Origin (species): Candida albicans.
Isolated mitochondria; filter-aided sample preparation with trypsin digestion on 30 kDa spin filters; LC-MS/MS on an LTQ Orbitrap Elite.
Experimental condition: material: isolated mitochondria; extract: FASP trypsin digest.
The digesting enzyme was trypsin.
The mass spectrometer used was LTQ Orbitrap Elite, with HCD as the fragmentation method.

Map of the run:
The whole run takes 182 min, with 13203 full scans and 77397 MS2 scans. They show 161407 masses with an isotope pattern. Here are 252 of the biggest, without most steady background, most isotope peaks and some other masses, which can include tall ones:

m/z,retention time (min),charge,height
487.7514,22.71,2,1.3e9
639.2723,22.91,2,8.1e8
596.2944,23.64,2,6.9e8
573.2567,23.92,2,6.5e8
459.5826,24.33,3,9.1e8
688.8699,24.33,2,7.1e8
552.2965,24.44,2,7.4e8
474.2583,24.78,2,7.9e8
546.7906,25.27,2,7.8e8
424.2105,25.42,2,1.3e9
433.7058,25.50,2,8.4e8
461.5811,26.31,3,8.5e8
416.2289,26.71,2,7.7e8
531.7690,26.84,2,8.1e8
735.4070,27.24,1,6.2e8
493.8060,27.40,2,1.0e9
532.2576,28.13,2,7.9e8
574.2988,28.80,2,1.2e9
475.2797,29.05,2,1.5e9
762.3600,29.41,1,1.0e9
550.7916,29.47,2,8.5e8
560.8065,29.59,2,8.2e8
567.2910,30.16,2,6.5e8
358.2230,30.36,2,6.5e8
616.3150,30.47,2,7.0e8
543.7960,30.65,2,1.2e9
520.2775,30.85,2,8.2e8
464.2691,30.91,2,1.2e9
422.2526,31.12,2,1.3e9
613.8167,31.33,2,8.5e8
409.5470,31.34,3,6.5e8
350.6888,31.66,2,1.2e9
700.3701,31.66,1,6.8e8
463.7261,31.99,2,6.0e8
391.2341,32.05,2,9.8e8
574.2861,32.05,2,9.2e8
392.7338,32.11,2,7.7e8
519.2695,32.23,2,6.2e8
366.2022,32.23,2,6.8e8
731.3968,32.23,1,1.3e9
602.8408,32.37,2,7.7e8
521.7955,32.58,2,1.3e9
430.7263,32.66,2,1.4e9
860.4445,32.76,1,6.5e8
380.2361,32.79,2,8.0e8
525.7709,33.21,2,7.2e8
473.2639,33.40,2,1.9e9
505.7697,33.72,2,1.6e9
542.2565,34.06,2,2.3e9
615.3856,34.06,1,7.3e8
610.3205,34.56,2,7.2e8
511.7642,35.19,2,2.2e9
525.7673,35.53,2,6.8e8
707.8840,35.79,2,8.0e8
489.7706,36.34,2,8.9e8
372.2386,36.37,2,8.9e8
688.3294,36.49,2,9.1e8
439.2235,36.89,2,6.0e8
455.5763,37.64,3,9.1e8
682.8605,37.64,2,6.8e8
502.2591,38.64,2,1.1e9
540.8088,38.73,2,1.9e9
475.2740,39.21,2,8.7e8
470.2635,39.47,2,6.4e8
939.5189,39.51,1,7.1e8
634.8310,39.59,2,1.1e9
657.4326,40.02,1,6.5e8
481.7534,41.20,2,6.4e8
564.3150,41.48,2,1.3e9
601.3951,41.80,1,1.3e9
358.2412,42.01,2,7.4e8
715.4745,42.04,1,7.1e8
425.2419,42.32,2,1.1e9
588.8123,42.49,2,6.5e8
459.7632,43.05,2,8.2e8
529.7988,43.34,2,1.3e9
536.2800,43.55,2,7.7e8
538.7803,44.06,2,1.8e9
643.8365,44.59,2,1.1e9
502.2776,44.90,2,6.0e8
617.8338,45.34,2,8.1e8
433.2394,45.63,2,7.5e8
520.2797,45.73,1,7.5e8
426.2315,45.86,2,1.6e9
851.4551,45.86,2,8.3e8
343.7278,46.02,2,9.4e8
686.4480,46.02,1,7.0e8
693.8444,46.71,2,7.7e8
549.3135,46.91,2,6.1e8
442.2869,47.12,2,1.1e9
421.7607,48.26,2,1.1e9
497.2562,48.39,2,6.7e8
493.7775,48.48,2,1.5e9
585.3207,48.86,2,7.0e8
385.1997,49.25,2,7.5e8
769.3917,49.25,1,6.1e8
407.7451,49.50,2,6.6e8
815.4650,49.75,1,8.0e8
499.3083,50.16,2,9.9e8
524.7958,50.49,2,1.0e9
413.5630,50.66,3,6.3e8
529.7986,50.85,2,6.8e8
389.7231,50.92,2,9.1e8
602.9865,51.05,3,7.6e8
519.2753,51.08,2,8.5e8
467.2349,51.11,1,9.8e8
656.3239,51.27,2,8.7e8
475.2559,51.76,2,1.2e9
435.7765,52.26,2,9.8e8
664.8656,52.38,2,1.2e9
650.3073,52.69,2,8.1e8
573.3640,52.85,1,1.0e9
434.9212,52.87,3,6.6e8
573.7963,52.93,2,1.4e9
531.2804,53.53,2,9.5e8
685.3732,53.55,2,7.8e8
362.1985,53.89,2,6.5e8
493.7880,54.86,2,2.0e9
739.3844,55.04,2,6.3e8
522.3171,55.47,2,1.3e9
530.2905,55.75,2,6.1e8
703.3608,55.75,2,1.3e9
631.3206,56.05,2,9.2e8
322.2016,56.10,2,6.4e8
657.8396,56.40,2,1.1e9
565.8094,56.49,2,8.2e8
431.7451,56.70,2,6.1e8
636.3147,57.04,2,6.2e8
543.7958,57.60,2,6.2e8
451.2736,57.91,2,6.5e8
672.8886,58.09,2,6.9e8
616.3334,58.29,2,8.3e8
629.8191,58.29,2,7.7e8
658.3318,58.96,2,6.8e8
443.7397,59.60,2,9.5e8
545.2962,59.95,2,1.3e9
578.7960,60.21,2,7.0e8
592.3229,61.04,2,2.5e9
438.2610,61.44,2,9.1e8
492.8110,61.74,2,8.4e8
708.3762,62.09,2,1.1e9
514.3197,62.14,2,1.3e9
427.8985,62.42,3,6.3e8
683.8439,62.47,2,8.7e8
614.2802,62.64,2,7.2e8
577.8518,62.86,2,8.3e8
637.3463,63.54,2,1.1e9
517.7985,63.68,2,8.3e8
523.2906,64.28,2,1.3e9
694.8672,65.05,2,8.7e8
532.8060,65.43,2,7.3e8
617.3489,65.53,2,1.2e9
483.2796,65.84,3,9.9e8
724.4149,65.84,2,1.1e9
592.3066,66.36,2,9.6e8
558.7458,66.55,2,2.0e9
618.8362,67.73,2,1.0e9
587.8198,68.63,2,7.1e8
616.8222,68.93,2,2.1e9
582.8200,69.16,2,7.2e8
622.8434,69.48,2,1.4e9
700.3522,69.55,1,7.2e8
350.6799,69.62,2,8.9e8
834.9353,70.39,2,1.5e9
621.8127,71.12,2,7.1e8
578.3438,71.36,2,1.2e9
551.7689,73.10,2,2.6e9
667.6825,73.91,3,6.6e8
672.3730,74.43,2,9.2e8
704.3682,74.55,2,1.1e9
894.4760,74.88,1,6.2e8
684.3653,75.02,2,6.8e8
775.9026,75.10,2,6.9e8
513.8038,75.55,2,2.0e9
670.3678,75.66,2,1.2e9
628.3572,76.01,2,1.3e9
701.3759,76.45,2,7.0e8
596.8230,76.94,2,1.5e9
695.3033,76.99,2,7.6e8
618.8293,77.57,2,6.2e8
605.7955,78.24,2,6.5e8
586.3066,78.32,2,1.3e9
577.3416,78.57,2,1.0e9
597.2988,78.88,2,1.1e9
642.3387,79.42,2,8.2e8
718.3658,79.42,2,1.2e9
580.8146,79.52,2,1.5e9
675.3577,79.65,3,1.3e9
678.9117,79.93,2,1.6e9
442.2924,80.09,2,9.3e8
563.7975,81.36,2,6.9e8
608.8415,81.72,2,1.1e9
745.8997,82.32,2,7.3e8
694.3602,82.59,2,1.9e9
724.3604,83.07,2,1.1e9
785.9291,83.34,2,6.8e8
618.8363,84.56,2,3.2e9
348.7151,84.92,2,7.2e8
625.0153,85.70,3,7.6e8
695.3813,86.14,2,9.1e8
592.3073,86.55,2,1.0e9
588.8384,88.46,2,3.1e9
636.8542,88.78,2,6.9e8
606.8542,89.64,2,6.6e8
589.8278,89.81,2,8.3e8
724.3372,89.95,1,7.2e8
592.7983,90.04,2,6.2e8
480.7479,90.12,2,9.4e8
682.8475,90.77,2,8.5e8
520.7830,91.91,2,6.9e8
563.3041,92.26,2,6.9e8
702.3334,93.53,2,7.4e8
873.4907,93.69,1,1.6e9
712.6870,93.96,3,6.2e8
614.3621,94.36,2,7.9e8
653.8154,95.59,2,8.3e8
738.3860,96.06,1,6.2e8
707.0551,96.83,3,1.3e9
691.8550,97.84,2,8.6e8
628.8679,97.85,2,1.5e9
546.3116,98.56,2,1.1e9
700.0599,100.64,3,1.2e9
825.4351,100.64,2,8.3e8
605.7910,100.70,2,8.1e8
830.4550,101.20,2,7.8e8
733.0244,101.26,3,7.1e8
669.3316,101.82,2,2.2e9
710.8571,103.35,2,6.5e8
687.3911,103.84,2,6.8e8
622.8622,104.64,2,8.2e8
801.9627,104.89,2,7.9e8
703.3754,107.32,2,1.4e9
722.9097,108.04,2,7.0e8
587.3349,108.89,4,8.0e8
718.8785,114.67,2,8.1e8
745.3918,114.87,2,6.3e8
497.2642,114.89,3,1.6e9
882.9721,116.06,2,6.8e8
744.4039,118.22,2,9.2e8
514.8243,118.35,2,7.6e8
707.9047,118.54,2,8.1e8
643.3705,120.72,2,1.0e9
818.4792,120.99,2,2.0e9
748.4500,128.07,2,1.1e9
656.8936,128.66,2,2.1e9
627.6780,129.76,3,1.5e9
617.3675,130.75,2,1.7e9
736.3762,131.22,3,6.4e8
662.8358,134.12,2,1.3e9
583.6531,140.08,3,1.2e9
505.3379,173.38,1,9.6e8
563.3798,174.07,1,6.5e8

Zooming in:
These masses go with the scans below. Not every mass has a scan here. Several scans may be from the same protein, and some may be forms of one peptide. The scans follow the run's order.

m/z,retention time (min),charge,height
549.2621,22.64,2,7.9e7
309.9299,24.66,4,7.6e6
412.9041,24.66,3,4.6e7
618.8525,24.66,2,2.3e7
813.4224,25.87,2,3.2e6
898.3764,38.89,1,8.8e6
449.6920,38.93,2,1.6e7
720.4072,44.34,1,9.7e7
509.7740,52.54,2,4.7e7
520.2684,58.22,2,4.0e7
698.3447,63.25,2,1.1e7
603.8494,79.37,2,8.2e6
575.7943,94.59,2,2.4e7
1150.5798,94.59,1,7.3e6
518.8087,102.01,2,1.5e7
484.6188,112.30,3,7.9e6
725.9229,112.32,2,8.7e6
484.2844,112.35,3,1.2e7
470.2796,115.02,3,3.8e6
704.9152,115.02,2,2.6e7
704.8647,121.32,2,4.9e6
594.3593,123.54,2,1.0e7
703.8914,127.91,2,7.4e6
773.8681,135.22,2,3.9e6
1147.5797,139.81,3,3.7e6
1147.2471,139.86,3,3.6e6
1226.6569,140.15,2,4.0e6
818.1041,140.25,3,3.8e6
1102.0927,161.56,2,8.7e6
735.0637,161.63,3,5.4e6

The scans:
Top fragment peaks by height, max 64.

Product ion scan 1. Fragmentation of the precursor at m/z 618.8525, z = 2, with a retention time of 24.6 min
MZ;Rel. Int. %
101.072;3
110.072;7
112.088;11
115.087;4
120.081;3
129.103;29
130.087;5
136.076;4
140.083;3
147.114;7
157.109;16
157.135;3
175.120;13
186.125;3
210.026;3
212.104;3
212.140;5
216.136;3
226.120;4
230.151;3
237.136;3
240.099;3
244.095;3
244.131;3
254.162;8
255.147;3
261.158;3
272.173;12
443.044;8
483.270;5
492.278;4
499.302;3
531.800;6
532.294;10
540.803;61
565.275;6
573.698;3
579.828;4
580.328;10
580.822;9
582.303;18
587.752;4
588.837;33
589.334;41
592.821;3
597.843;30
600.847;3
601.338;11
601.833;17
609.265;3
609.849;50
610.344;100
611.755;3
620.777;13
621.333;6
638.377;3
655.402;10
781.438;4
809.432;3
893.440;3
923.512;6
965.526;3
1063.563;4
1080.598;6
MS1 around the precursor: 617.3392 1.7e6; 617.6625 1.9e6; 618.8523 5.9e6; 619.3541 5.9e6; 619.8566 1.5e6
Annotated peaks: 175.120 y_1 +R | 272.173 y_2 +P | 655.402 y_5 +LNR | 492.278 y_9²⁺ | 1080.598 y_10 +P | 540.803 y_10²⁺ | 254.162 b_2 +RP | 582.303 b_6 | 809.432 b_8 +LN | 965.526 b_9 +R | 483.270 b_9²⁺ | 531.800 b_10²⁺ +P | 157.109 y_1-H2O | 255.147 y_2-NH3 | 638.377 y_5-NH3 | 1063.563 y_10-NH3 | 532.294 y_10-NH3²⁺ | 237.136 b_2-NH3 | 565.275 b_6-NH3 | 781.438 a_8 | 609.849 parent-H2O²⁺ | 610.344 parent-NH3²⁺ | 212.104 internal PGG | 112.088 Imm-R-NH3
First choice: RPGGVDLNRPR
P(correct): 0.99
Lower-ranked matches: none close

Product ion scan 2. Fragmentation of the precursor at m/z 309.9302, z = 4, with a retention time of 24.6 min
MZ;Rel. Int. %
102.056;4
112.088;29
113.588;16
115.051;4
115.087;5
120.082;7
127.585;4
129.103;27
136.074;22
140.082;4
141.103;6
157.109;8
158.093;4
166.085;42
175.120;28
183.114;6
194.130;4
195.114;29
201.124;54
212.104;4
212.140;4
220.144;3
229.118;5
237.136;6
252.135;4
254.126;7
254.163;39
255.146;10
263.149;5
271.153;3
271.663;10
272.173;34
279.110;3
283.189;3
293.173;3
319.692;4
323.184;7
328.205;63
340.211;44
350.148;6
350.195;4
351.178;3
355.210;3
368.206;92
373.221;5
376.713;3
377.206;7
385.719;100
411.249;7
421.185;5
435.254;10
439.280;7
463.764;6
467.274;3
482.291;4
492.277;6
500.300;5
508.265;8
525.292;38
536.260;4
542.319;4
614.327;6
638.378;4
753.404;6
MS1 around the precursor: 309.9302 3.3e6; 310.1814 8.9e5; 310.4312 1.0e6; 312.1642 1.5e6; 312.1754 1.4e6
Same neutral mass as scan 1, at another charge and at about the same time. The peaks in common include scan 1's b_2, y_1, y_2 and y_9²⁺.
Annotated peaks: 175.120 y_1 +R | 272.173 y_2 +P | 542.319 y_4 +NR | 271.663 y_4²⁺ | 328.205 y_5²⁺ +L | 385.719 y_6²⁺ +D | 435.254 y_7²⁺ +V | 463.764 y_8²⁺ +G | 492.277 y_9²⁺ +G | 254.163 b_2 +RP | 127.585 b_2²⁺ | 368.206 b_4 +GG | 467.274 b_5 +V | 157.109 y_1-H2O | 158.093 y_1-NH3 | 255.146 y_2-NH3 | 411.249 y_3-NH3 | 525.292 y_4-NH3 | 263.149 y_4-NH3²⁺ | 638.378 y_5-NH3 | 319.692 y_5-NH3²⁺ | 753.404 y_6-NH3 | 376.713 y_6-H2O²⁺ | 377.206 y_6-NH3²⁺ | 237.136 b_2-NH3 | 293.173 b_3-H2O | 350.195 b_4-H2O | 351.178 b_4-NH3 | 283.189 a_3 | 340.211 a_4 | 439.280 a_5 | 115.051 internal GG | 201.124 internal DL-CO | 212.104 internal PGG | 229.118 internal DL | 271.153 internal NR | 112.088 Imm-R-NH3
First choice: RPGGVDLNRPR
P(correct): 0.99
Lower-ranked matches: none close

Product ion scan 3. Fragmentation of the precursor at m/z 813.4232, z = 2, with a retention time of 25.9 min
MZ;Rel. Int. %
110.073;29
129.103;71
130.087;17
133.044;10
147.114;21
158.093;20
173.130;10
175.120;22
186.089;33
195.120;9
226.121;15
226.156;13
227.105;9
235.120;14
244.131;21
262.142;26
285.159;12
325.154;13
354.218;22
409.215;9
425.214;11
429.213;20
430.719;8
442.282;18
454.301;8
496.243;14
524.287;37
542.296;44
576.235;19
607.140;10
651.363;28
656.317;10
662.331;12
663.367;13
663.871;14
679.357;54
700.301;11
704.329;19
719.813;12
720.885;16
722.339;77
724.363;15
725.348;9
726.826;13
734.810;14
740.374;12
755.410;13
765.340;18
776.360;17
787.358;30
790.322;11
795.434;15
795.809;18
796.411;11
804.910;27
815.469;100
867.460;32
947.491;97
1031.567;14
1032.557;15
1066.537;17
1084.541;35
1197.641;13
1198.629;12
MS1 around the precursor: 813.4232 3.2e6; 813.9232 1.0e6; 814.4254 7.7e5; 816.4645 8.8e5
Annotated peaks: 147.114 y_1 +K | 262.142 y_2 +D | 409.215 y_3 +F | 496.243 y_4 +S | 722.339 y_6 +PE | 947.491 y_8 +PK | 1084.541 y_9 +H | 1197.641 y_10 +L | 663.367 y_11²⁺ +K | 720.885 y_12²⁺ +D | 186.089 b_2 +NA | 429.213 b_4 +DK | 542.296 b_5 +L | 679.357 b_6 +H | 740.374 b_13²⁺ | 129.103 y_1-H2O | 130.087 y_1-NH3 | 244.131 y_2-H2O | 704.329 y_6-H2O | 1066.537 y_9-H2O | 524.287 b_5-H2O | 662.331 b_6-NH3 | 158.093 a_2 | 651.363 a_6 | 804.910 parent-NH3²⁺ | 226.156 internal PK | 227.105 internal PE | 235.120 internal HP | 576.235 internal PESFD | 110.073 Imm-H | 663.871 y_11²⁺ 13C
First choice: NADKLHPKPESFDK
P(correct): 0.99
Lower-ranked matches: none close

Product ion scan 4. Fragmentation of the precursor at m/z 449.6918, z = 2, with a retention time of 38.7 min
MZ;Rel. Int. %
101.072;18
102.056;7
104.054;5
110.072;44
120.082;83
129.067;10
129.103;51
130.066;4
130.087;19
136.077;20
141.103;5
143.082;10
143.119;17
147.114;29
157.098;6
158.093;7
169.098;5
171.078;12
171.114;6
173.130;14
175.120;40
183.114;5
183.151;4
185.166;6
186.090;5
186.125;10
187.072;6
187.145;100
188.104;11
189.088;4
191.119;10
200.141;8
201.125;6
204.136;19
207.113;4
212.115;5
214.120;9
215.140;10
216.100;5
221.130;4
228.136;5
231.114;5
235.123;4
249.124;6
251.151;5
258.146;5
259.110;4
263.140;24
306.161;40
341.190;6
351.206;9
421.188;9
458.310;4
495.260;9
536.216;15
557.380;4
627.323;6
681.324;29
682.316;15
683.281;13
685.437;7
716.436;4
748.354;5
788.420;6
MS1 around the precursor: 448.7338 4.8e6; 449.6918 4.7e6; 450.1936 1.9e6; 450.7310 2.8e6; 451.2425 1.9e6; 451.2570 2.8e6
Annotated peaks: 175.120 y_1 +R | 306.161 y_2 +M | 421.188 y_3 +D | 536.216 y_4 +D | 683.281 y_5 +F | 216.100 b_2 +NT | 158.093 y_1-NH3 | 188.104 a_2 | 104.054 Imm-M | 120.082 Imm-F
First choice: NTFDDMR
P(correct): 0.99
Lower-ranked matches: none close

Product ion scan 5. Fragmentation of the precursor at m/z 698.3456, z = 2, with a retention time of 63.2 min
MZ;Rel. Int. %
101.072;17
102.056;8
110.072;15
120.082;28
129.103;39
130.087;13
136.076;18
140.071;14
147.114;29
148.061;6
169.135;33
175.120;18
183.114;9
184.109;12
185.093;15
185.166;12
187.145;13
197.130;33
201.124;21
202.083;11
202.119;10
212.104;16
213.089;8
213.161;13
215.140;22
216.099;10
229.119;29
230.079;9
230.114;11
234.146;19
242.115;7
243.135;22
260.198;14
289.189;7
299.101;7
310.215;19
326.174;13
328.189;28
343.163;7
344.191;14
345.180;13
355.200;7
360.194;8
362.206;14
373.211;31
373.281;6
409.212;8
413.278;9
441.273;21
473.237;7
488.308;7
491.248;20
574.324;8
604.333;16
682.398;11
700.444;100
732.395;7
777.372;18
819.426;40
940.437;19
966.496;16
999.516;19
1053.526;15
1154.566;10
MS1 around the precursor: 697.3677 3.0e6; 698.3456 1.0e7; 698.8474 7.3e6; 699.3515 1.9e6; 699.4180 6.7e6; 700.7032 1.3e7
Annotated peaks: 147.114 y_1 +K | 234.146 y_2 +S | 362.206 y_3 +Q | 491.248 y_4 +E | 604.333 y_5 +L | 732.395 y_6 +Q | 819.426 y_7 +S | 966.496 y_8 +F | 1053.526 y_9 +S | 229.119 b_2 +LD | 343.163 b_3 +N | 129.103 y_1-H2O | 130.087 y_1-NH3 | 344.191 y_3-H2O | 345.180 y_3-NH3 | 473.237 y_4-H2O | 201.124 a_2 | 101.072 Imm-Q | 102.056 Imm-E | 120.082 Imm-F
First choice: LDNSFSQLEQSK
P(correct): 0.99
Lower-ranked matches: none close

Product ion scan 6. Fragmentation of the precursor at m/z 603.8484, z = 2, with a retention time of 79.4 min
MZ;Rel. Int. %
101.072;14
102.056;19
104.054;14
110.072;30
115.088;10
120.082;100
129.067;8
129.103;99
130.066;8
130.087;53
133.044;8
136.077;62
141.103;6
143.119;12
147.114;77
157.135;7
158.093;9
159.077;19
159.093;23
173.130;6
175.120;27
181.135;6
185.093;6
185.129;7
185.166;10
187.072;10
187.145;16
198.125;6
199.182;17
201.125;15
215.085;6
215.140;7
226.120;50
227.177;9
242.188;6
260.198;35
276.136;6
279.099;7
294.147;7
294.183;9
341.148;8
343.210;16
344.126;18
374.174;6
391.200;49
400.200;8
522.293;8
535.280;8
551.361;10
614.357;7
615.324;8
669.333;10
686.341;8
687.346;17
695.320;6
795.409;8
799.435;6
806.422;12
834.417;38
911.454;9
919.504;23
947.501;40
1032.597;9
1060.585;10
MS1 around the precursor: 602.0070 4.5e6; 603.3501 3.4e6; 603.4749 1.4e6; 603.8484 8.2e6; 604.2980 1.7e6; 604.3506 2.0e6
Annotated peaks: 147.114 y_1 +K | 260.198 y_2 +I | 400.200 b_3 +RQD | 687.346 b_6 +LSS | 834.417 b_7 +F | 947.501 b_8 +L | 1060.585 b_9 +I | 129.103 y_1-H2O | 130.087 y_1-NH3 | 242.188 y_2-H2O | 669.333 b_6-H2O | 806.422 a_7 | 919.504 a_8 | 1032.597 a_9 | 101.072 Imm-Q | 120.082 Imm-F
First choice: RQDLSSFLIK
P(correct): 0.85
Lower-ranked matches: none close

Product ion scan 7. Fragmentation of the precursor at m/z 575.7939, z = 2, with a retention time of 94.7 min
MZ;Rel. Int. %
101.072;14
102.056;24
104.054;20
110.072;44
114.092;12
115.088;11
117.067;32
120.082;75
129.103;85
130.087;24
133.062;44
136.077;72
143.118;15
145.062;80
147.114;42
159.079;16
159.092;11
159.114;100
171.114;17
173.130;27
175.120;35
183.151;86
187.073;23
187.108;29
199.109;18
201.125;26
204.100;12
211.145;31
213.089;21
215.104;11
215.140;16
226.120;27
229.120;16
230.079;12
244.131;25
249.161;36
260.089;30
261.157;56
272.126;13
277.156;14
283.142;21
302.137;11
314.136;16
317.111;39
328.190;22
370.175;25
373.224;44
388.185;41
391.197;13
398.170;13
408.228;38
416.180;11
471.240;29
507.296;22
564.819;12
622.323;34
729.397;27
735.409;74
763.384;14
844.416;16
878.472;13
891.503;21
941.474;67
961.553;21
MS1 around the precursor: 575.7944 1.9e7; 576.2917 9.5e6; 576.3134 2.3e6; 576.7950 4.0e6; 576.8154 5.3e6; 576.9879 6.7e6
Annotated peaks: 147.114 y_1 +K | 261.157 y_2 +N | 408.228 y_3 +F | 507.296 y_4 +V | 622.323 y_5 +D | 735.409 y_6 +L | 891.503 y_8 +GV | 145.062 b_2 +SG | 260.089 b_3 +D | 317.111 b_4 +G | 416.180 b_5 +V | 129.103 y_1-H2O | 130.087 y_1-NH3 | 244.131 y_2-NH3 | 391.197 y_3-NH3 | 398.170 b_5-H2O | 117.067 a_2 | 388.185 a_5 | 230.079 internal GDG | 272.126 internal DGV | 328.190 internal VLD | 120.082 Imm-F
First choice: SGDGVLDVFNK
P(correct): 0.99
Lower-ranked matches: none close

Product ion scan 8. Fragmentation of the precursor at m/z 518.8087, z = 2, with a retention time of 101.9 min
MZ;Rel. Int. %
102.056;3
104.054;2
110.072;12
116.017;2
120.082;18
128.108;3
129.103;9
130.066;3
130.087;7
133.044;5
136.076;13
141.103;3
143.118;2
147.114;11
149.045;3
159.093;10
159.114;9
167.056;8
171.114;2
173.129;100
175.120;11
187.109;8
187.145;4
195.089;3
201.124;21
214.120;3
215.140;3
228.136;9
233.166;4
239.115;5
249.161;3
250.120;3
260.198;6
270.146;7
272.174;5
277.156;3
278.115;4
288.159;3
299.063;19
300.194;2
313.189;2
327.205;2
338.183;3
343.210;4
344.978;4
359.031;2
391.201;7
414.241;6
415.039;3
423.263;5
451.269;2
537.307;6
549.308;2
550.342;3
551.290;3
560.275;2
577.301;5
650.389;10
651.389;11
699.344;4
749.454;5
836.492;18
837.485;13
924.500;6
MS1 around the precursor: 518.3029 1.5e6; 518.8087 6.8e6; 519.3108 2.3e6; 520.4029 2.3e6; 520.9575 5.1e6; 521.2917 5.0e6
Annotated peaks: 147.114 y_1 +K | 260.198 y_2 +I | 423.263 y_3 +Y | 537.307 y_4 +N | 650.389 y_5 +L | 749.454 y_6 +V | 836.492 y_7 +S | 201.124 b_2 +SL | 288.159 b_3 +S | 129.103 y_1-H2O | 130.087 y_1-NH3 | 270.146 b_3-H2O | 173.129 a_2 | 159.114 internal SV-CO | 187.109 internal SV | 228.136 internal LN | 249.161 internal YI-CO | 250.120 internal NY-CO | 277.156 internal YI | 278.115 internal NY | 300.194 internal LSV | 327.205 internal VLN | 391.201 internal LNY | 136.076 Imm-Y
First choice: SLSVLNYIK
P(correct): 0.99
Lower-ranked matches: none close
Likely co-fragmented peptide: ISWTVLYR, 2+, precursor 519.30. Ions: 175.120 y_1 | 338.183 y_2 | 451.269 y_3 | 550.342 y_4 | 651.389 y_5 | 924.500 y_7

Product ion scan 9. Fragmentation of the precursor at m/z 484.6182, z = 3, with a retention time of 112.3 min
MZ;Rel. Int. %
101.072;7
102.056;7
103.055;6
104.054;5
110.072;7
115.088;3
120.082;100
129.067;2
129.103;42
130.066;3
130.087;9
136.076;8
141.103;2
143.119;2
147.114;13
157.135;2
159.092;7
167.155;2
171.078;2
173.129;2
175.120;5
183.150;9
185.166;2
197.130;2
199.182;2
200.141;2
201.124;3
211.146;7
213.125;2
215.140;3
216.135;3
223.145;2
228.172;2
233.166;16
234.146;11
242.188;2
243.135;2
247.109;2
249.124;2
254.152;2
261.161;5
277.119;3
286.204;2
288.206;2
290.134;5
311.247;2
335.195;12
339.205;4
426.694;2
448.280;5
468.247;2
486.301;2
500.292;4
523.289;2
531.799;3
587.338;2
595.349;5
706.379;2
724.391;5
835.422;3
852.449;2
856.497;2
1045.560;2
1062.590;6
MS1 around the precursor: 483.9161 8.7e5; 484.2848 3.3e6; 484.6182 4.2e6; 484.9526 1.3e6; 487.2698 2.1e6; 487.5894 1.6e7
Annotated peaks: 147.114 y_1 +K | 234.146 y_2 +S | 335.195 y_3 +T | 448.280 y_4 +L | 595.349 y_5 +F | 724.391 y_6 +E | 852.449 y_7 +Q | 1062.590 y_9 +PL | 531.799 y_9²⁺ | 261.161 b_2 +FL | 856.497 b_7 | 129.103 y_1-H2O | 130.087 y_1-NH3 | 216.135 y_2-H2O | 706.379 y_6-H2O | 835.422 y_7-NH3 | 1045.560 y_9-NH3 | 523.289 y_9-NH3²⁺ | 587.338 y_10-NH3²⁺ | 233.166 a_2 | 183.150 internal PL-CO | 197.130 internal LT-H2O | 211.146 internal PL | 215.140 internal LT | 242.188 internal LK | 249.124 internal EF-CO | 277.119 internal EF | 339.205 internal PLQ | 468.247 internal PLQE | 101.072 Imm-Q | 102.056 Imm-E | 120.082 Imm-F
First choice: FLKPLQEFLTSK picked at isotope +1
P(correct): 0.99
Lower-ranked matches: none close

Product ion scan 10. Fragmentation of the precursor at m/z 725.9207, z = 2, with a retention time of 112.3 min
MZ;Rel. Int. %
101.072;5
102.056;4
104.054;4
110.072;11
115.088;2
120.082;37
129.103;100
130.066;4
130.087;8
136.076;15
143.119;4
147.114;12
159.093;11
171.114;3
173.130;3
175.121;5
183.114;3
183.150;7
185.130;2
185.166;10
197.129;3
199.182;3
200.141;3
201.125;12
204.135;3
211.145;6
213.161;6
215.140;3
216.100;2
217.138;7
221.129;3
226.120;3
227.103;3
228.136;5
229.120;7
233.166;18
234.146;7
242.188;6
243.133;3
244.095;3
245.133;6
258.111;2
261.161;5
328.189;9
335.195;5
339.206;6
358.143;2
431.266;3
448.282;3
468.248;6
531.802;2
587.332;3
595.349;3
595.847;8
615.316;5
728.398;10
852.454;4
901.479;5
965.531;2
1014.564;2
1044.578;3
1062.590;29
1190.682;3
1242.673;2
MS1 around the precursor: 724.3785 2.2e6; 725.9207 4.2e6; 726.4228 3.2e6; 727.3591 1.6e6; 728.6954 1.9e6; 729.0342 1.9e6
Annotated peaks: 147.114 y_1 +K | 234.146 y_2 +S | 335.195 y_3 +T | 448.282 y_4 +L | 595.349 y_5 +F | 852.454 y_7 +QE | 965.531 y_8 +L | 1062.590 y_9 +P | 531.802 y_9²⁺ | 1190.682 y_10 +K | 595.847 y_10²⁺ | 261.161 b_2 +FL | 129.103 y_1-H2O | 130.087 y_1-NH3 | 1044.578 y_9-H2O | 587.332 y_10-NH3²⁺ | 233.166 a_2 | 339.206 internal PLQ | 468.248 internal PLQE | 615.316 internal PLQEF | 728.398 internal PLQEFL | 101.072 Imm-Q | 102.056 Imm-E | 120.082 Imm-F
First choice: FLKPLQEFLTSK
P(correct): 0.99
Lower-ranked matches: none close

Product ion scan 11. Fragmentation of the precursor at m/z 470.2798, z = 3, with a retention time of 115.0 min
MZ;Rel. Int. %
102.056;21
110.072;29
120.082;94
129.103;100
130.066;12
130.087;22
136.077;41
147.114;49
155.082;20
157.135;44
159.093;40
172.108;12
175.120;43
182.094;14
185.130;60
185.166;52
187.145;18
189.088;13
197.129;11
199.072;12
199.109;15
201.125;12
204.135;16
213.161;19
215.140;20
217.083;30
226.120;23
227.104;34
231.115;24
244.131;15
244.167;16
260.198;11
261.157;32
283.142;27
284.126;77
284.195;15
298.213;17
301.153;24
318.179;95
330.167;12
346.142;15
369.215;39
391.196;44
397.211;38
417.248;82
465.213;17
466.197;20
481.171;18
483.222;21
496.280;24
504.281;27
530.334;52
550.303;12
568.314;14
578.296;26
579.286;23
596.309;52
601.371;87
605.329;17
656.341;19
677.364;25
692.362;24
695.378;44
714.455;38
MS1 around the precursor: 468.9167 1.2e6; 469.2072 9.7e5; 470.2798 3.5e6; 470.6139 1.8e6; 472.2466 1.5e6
Annotated peaks: 147.114 y_1 +K | 261.157 y_2 +N | 318.179 y_3 +G | 417.248 y_4 +V | 530.334 y_5 +L | 601.371 y_6 +A | 714.455 y_7 +I | 483.222 b_5 | 596.309 b_6 +I | 695.378 b_7 +V | 129.103 y_1-H2O | 130.087 y_1-NH3 | 244.131 y_2-NH3 | 301.153 y_3-NH3 | 182.094 b_2-H2O | 465.213 b_5-H2O | 466.197 b_5-NH3 | 578.296 b_6-H2O | 579.286 b_6-NH3 | 677.364 b_7-H2O | 172.108 a_2 | 568.314 a_6 | 284.126 internal PEG | 298.213 internal IAL | 397.211 internal PEGI | 496.280 internal PEGIV | 102.056 Imm-E
First choice: QAPEGIVIALVGNK
P(correct): 0.99
Lower-ranked matches: none close

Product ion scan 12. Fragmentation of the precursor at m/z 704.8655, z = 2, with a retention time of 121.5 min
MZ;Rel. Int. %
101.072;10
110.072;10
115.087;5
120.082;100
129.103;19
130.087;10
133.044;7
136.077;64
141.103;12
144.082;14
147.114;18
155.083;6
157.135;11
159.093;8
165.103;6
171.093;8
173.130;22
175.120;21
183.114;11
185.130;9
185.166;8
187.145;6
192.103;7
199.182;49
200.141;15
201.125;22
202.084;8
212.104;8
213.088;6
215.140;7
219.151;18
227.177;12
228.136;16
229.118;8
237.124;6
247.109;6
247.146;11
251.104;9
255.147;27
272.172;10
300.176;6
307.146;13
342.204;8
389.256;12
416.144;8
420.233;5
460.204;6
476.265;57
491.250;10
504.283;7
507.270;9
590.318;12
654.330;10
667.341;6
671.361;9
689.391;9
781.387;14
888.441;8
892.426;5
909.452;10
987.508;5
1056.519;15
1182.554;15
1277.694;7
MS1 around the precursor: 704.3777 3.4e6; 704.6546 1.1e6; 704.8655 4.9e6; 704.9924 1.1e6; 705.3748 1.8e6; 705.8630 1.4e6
Annotated peaks: 147.114 y_1 +K | 307.146 y_2 +C[Carbamidomethyl] | 420.233 y_3 +L | 654.330 y_5 +FS | 1182.554 y_10 | 227.177 b_2 +LI | 342.204 b_3 +D | 129.103 y_1-H2O | 130.087 y_1-NH3 | 199.182 a_2 | 416.144 internal DAND | 120.082 Imm-F | 133.044 Imm-C(cam)
First choice: LIDANDIFSLC[Carbamidomethyl]K
P(correct): 0.99
Lower-ranked matches: none close
Likely co-fragmented peptide: NSDGTFGDYVFQNYDTIR, 3+, precursor 704.65. Ions: 175.120 y_1 | 202.084 b_2 | 389.256 y_3 | 504.283 y_4 | 667.341 y_5 | 781.387 y_6 | 909.452 y_7 | 1056.519 y_8

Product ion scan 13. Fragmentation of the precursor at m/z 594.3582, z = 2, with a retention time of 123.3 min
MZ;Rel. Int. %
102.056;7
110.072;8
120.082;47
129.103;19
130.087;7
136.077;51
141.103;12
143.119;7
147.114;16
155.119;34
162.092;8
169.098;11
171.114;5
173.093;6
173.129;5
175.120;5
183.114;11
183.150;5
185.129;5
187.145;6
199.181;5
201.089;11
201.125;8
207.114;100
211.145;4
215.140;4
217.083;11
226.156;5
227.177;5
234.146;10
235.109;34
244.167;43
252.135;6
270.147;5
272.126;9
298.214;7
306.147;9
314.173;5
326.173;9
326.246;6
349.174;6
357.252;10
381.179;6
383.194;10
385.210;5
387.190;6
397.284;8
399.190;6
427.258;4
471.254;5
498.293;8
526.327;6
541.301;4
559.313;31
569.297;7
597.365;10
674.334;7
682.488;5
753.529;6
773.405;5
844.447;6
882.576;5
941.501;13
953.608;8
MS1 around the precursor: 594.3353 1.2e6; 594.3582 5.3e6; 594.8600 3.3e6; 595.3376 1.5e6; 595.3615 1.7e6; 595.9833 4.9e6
Annotated peaks: 147.114 y_1 +K | 244.167 y_2 +P | 357.252 y_3 +I | 682.488 y_6 +LLV | 753.529 y_7 +A | 882.576 y_8 +E | 953.608 y_9 +A | 235.109 b_2 +SF | 306.147 b_3 +A | 129.103 y_1-H2O | 130.087 y_1-NH3 | 226.156 y_2-H2O | 207.114 a_2 | 272.126 internal AEA | 298.214 internal ALL | 314.173 internal EAL | 326.246 internal LLV | 385.210 internal AEAL | 397.284 internal ALLV | 427.258 internal EALL | 102.056 Imm-E | 120.082 Imm-F
First choice: SFAEALLVIPK
P(correct): 0.99
Lower-ranked matches: none close

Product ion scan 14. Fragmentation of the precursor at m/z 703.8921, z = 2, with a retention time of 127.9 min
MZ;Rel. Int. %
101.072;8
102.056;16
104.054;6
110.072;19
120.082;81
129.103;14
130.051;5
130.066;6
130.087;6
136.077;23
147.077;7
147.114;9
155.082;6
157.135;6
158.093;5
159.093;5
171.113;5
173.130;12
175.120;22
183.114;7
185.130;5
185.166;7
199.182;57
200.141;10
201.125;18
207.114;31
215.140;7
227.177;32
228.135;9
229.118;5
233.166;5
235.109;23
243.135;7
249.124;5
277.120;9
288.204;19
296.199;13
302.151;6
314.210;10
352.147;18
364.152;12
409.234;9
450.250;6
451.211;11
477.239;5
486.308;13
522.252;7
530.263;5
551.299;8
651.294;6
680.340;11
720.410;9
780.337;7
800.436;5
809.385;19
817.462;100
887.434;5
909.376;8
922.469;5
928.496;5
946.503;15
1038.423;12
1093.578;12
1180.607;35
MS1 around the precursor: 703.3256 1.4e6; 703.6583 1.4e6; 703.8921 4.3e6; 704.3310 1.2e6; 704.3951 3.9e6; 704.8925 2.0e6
Annotated peaks: 175.120 y_1 +R | 288.204 y_2 +I | 720.410 y_6 | 817.462 y_7 +P | 409.234 y_7²⁺ | 946.503 y_8 +E | 1093.578 y_9 +F | 1180.607 y_10 +S | 227.177 b_2 +LL | 314.210 b_3 +S | 158.093 y_1-NH3 | 800.436 y_7-NH3 | 928.496 y_8-H2O | 296.199 b_3-H2O | 199.182 a_2 | 155.082 internal PG | 173.130 internal LS-CO | 183.114 internal LS-H2O | 201.125 internal LS | 207.114 internal SF-CO | 215.140 internal EI-CO | 229.118 internal VE | 235.109 internal SF | 243.135 internal EI | 249.124 internal FE-CO | 277.120 internal FE | 302.151 internal PGF | 364.152 internal SFE | 477.239 internal LSFE | 530.263 internal PGFVE | 102.056 Imm-E | 120.082 Imm-F
First choice: LLSFEPGFVEIR
P(correct): 0.99
Lower-ranked matches: none close

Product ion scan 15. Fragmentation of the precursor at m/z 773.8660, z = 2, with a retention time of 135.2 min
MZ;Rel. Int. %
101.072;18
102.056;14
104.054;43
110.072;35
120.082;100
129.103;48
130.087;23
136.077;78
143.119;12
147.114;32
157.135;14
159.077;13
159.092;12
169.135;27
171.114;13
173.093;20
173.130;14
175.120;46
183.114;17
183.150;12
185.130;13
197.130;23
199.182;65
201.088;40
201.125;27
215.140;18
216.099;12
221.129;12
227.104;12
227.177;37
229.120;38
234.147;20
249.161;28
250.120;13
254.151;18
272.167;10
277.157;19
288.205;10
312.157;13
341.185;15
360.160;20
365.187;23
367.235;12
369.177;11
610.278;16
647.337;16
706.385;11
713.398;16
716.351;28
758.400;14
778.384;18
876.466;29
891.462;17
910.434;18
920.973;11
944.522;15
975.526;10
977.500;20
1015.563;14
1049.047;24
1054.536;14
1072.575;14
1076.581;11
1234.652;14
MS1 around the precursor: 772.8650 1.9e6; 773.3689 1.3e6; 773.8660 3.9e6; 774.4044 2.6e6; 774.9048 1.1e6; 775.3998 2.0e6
Annotated peaks: 147.114 y_1 +K | 234.147 y_2 +S | 647.337 y_6 | 778.384 y_7 +M | 891.462 y_8 +L | 1054.536 y_9 +Y | 229.120 b_2 +LD | 360.160 b_3 +M | 129.103 y_1-H2O | 130.087 y_1-NH3 | 201.125 a_2 | 104.054 Imm-M | 136.077 Imm-Y
First choice: LDMMYLMANDLSK picked at isotope +2
P(correct): 0.99
Lower-ranked matches: none close

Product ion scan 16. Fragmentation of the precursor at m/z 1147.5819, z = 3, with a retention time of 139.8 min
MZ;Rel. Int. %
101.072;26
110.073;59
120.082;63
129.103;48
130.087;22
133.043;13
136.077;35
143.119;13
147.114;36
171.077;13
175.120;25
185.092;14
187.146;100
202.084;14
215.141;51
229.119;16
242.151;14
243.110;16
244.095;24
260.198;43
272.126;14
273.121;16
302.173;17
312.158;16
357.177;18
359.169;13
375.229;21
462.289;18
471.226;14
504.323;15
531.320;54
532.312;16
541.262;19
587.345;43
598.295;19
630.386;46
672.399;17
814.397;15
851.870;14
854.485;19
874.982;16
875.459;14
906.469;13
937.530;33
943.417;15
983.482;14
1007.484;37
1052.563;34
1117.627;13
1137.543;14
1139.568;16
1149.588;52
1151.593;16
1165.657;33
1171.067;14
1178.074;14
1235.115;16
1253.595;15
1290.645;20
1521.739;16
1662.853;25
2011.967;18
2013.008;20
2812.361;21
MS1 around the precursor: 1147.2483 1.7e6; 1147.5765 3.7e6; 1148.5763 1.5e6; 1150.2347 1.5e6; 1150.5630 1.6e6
Annotated peaks: 147.114 y_1 +K | 260.198 y_2 +L | 375.229 y_3 +D | 531.320 y_5 +GV | 630.386 y_6 +V | 937.530 y_9 +GHI | 1052.563 y_10 +D | 1165.657 y_11 +I | 2011.967 y_18 | 1178.074 y_21²⁺ +ETI | 215.141 b_2 +TL | 302.173 b_3 +S | 129.103 y_1-H2O | 130.087 y_1-NH3 | 541.262 b_6-NH3 | 187.146 a_2 | 242.151 internal AGL | 243.110 internal NAG | 272.126 internal GVD | 273.121 internal SAN | 357.177 internal LDQ | 101.072 Imm-Q | 110.073 Imm-H | 133.043 Imm-C(cam)
First choice: TLSANAGLDQLETISNC[Carbamidomethyl]QDEIIDGHIVGVDLK picked at isotope +2
P(correct): 0.85
Lower-ranked matches: none close

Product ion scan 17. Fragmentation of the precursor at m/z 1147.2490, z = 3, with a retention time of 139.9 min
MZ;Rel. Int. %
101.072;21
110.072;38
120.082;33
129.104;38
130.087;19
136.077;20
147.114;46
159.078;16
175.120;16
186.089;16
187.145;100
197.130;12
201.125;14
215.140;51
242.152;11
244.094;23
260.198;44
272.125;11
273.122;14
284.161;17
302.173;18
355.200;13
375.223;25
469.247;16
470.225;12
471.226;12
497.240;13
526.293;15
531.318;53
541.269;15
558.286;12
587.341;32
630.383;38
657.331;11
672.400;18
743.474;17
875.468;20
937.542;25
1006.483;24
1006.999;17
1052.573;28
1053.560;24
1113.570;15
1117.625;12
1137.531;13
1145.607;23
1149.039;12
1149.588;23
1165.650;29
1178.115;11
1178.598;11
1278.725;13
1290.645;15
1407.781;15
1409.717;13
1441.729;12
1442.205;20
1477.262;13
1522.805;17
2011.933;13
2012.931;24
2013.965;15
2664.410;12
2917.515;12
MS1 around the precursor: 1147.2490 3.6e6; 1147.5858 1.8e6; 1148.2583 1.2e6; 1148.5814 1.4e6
Annotated peaks: 147.114 y_1 +K | 260.198 y_2 +L | 375.223 y_3 +D | 531.318 y_5 +GV | 630.383 y_6 +V | 743.474 y_7 +I | 937.542 y_9 +GH | 1052.573 y_10 +D | 1165.650 y_11 +I | 1278.725 y_12 +I | 1407.781 y_13 +E | 1522.805 y_14 +D | 1006.483 y_18²⁺ | 1113.570 y_20²⁺ +TI | 215.140 b_2 +TL | 302.173 b_3 +S | 558.286 b_6 +ANA | 129.104 y_1-H2O | 130.087 y_1-NH3 | 197.130 b_2-H2O | 284.161 b_3-H2O | 355.200 b_4-H2O | 469.247 b_5-H2O | 470.225 b_5-NH3 | 541.269 b_6-NH3 | 1409.717 b_14-H2O | 187.145 a_2 | 159.078 internal SA | 186.089 internal AN | 201.125 internal LS | 242.152 internal QL | 244.094 internal DQ | 272.125 internal GVD | 273.122 internal SAN | 101.072 Imm-Q | 110.072 Imm-H
First choice: TLSANAGLDQLETISNC[Carbamidomethyl]QDEIIDGHIVGVDLK picked at isotope +1
P(correct): 0.95
Lower-ranked matches: none close

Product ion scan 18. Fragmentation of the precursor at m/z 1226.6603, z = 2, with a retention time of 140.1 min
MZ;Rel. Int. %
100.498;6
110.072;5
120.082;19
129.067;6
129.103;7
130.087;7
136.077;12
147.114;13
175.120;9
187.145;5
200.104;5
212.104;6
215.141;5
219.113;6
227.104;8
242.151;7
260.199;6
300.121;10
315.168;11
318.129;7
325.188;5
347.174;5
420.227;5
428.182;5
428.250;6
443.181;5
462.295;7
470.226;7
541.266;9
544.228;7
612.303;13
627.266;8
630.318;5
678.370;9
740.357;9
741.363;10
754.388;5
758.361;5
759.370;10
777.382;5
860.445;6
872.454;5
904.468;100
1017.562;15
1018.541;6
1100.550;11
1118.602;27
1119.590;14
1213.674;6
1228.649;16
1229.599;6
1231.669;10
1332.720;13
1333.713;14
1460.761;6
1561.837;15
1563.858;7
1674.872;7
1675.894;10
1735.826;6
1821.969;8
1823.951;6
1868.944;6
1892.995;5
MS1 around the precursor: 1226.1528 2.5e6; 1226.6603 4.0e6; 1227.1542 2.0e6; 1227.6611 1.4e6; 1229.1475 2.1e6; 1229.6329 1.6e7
Annotated peaks: 147.114 y_1 +K | 260.199 y_2 +I | 462.295 y_4 +TT | 678.370 y_6 +SE | 904.468 y_8 +PE | 1017.562 y_9 +I | 1118.602 y_10 +T | 1231.669 y_11 +I | 1332.720 y_12 +T | 1460.761 y_13 +Q | 1561.837 y_14 +T | 1821.969 y_16 +FL | 1892.995 y_17 +A | 318.129 b_3 +EST | 630.318 b_7 | 777.382 b_8 +F | 1119.590 b_11 +LTQ | 1333.713 b_13 +TI | 129.103 y_1-H2O | 130.087 y_1-NH3 | 1213.674 y_11-H2O | 300.121 b_3-H2O | 470.226 b_5-H2O | 541.266 b_6-H2O | 612.303 b_7-H2O | 759.370 b_8-H2O | 872.454 b_9-H2O | 129.067 internal GA | 187.145 internal TI-CO | 200.104 internal GAA | 215.141 internal TI | 219.113 internal AF | 227.104 internal PE | 242.151 internal IGA | 347.174 internal GAAF | 443.181 internal PESE | 544.228 internal PESET | 120.082 Imm-F
First choice: ESTIGAAFLTQTITIPESETTIK picked at isotope +1
P(correct): 0.99
Lower-ranked matches: none close

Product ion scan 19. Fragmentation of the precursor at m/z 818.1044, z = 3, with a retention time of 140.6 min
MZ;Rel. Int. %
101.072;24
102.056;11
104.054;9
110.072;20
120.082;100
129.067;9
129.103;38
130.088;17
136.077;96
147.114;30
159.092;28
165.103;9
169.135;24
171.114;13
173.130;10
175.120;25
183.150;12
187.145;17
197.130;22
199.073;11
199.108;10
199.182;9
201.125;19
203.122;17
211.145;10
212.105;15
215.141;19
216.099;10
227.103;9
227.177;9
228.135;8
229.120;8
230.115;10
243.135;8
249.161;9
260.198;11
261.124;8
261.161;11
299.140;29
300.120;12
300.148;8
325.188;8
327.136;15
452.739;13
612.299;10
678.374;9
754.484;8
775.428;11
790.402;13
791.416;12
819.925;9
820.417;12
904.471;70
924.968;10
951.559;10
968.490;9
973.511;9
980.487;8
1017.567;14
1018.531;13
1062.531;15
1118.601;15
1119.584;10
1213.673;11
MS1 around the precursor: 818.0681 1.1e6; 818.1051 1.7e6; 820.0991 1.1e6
Annotated peaks: 147.114 y_1 +K | 260.198 y_2 +I | 678.374 y_6 | 904.471 y_8 +PE | 452.739 y_8²⁺ | 1017.567 y_9 +I | 1118.601 y_10 +T | 1119.584 b_11 | 129.103 y_1-H2O | 130.088 y_1-NH3 | 790.402 y_7-NH3 | 1213.673 y_11-H2O | 199.073 b_2-H2O | 300.120 b_3-H2O | 612.299 b_7-H2O | 973.511 b_10-H2O | 102.056 a_1 | 101.072 Imm-Q | 120.082 Imm-F
First choice: ESTIGAAFLTQTITIPESETTIK picked at isotope +1
P(correct): 0.90
Lower-ranked matches: none close

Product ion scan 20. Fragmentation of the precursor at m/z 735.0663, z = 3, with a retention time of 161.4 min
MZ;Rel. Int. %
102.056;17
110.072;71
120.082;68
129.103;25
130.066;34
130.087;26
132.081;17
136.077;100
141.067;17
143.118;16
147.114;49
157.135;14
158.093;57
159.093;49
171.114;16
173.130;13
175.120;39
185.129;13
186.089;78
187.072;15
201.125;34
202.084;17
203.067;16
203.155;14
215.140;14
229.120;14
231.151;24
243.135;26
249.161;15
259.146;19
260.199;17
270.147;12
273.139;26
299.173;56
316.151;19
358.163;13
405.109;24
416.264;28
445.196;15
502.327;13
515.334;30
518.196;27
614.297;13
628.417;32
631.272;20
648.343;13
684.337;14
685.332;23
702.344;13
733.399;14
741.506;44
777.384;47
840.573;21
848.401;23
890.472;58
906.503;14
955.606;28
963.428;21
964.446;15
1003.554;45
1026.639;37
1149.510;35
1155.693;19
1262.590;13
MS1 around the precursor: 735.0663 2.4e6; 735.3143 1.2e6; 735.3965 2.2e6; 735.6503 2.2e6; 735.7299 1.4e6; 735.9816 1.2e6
Annotated peaks: 147.114 y_1 +K | 260.199 y_2 +L | 502.327 y_4 +EL | 777.384 y_6 +C[Carbamidomethyl]D | 890.472 y_7 +L | 1003.554 y_8 +L | 186.089 b_2 +NA | 299.173 b_3 +I | 702.344 b_8 | 129.103 y_1-H2O | 130.087 y_1-NH3 | 684.337 b_8-H2O | 158.093 a_2 | 358.163 internal DEL | 405.109 internal C[Carbamidomethyl]DE | 518.196 internal LC[Carbamidomethyl]DE | 102.056 Imm-E
First choice: NAISSATGIASNLLLC[Carbamidomethyl]DELLK
P(correct): 0.90
Lower-ranked matches: none close
Likely co-fragmented peptide: SDLEADVLLVAIGR, 2+, precursor 735.92. Ions: 175.120 y_1 | 203.067 b_2 | 316.151 b_3 | 416.264 y_4 | 445.196 b_4 | 515.334 y_5 | 628.417 y_6 | 741.506 y_7 | 840.573 y_8 | 1026.639 y_10

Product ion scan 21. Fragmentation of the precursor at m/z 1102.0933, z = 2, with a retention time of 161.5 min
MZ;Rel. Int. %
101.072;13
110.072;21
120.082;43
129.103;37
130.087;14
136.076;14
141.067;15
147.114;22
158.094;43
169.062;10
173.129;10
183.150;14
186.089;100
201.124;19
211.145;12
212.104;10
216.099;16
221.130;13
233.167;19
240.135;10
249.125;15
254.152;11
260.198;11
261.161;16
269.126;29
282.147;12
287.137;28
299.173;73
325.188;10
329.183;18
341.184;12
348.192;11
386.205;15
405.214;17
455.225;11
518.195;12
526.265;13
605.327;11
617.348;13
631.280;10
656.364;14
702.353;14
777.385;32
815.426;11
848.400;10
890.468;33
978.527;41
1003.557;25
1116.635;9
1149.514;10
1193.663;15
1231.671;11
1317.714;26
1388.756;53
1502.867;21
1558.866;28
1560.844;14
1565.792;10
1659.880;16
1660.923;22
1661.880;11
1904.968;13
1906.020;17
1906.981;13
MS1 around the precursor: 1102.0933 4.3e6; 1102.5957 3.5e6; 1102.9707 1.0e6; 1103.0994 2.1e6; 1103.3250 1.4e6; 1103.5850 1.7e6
Same neutral mass as scan 20, in a different charge state and at about the same time. The peaks in common include that scan's b_2, b_3, b_8, y_1, y_2, y_6, y_7 and y_8.
Annotated peaks: 147.114 y_1 +K | 260.198 y_2 +L | 617.348 y_5 +DEL | 777.385 y_6 +C[Carbamidomethyl] | 890.468 y_7 +L | 1003.557 y_8 +L | 1116.635 y_9 +L | 1317.714 y_11 +SN | 1388.756 y_12 +A | 1558.866 y_14 +GI | 1659.880 y_15 +T | 186.089 b_2 +NA | 299.173 b_3 +I | 386.205 b_4 +S | 702.353 b_8 | 815.426 b_9 +I | 129.103 y_1-H2O | 130.087 y_1-NH3 | 169.062 b_2-NH3 | 282.147 b_3-NH3 | 455.225 b_5-H2O | 526.265 b_6-H2O | 158.094 a_2 | 173.129 internal IS-CO | 201.124 internal IS | 329.183 internal GIAS | 518.195 internal LC[Carbamidomethyl]DE
First choice: NAISSATGIASNLLLC[Carbamidomethyl]DELLK
P(correct): 0.99
Lower-ranked matches: none close

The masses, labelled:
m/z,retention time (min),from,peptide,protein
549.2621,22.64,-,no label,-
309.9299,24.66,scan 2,RPGGVDLNRPR,YPT52
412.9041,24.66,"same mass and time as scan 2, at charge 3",RPGGVDLNRPR,YPT52
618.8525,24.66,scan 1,RPGGVDLNRPR,YPT52
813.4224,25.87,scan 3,NADKLHPKPESFDK,Nicotinamide-nucleotide adenylyltransferase (Q5AL24)
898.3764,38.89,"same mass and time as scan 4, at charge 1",NTFDDMR,YPT52
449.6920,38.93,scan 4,NTFDDMR,YPT52
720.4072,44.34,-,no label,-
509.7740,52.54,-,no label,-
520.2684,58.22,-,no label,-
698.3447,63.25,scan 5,LDNSFSQLEQSK,Nicotinamide-nucleotide adenylyltransferase (Q5AL24)
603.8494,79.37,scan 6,RQDLSSFLIK,ROM2
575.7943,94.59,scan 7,SGDGVLDVFNK,YPT52
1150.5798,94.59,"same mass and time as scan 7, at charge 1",SGDGVLDVFNK,YPT52
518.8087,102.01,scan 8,SLSVLNYIK,Nicotinamide-nucleotide adenylyltransferase (Q5AL24)
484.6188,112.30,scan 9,FLKPLQEFLTSK picked at isotope +1,Nicotinamide-nucleotide adenylyltransferase (Q5AL24)
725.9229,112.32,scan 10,FLKPLQEFLTSK,Nicotinamide-nucleotide adenylyltransferase (Q5AL24)
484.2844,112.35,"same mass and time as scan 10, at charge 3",FLKPLQEFLTSK,Nicotinamide-nucleotide adenylyltransferase (Q5AL24)
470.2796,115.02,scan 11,QAPEGIVIALVGNK,YPT52
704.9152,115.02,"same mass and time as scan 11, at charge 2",QAPEGIVIALVGNK,YPT52
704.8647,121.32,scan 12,LIDANDIFSLC[Carbamidomethyl]K,ROM2
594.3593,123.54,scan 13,SFAEALLVIPK,CCT6
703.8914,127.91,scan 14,LLSFEPGFVEIR,ROM2
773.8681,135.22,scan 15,LDMMYLMANDLSK picked at isotope +2,Nicotinamide-nucleotide adenylyltransferase (Q5AL24)
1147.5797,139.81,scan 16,TLSANAGLDQLETISNC[Carbamidomethyl]QDEIIDGHIVGVDLK picked at isotope +2,CCT6
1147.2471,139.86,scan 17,TLSANAGLDQLETISNC[Carbamidomethyl]QDEIIDGHIVGVDLK picked at isotope +1,CCT6
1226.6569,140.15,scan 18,ESTIGAAFLTQTITIPESETTIK picked at isotope +1,YPT52
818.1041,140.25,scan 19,ESTIGAAFLTQTITIPESETTIK picked at isotope +1,YPT52
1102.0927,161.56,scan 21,NAISSATGIASNLLLC[Carbamidomethyl]DELLK,CCT6
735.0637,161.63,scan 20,NAISSATGIASNLLLC[Carbamidomethyl]DELLK,CCT6

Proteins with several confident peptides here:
- Scans 1, 2, 4, 7, 11, 18 and 19: 5 peptides of Rab family GTPase (YPT52, A0A1D8PFT9). These scans cover residues 35-64, 115-128, 165-175 and 201-211 of its 221 residues.
- Scans 3, 5, 8, 9, 10 and 15: 5 peptides of Nicotinamide-nucleotide adenylyltransferase (CAALFM_C113270WA, Q5AL24). These scans cover residues 6-17, 87-100, 102-114, 134-142 and 198-209 of its 298 residues.
- Scans 6, 12 and 14: 3 peptides of Rho family guanine nucleotide exchange factor (ROM2, Q5AH90). These scans cover residues 813-822, 1043-1054 and 1318-1329 of its 1381 residues.
- Scans 13, 16, 17, 20 and 21: 3 peptides of T-complex protein 1 subunit zeta (CCT6, A0A1D8PMN9). These scans cover residues 446-488 and 509-529 of its 559 residues.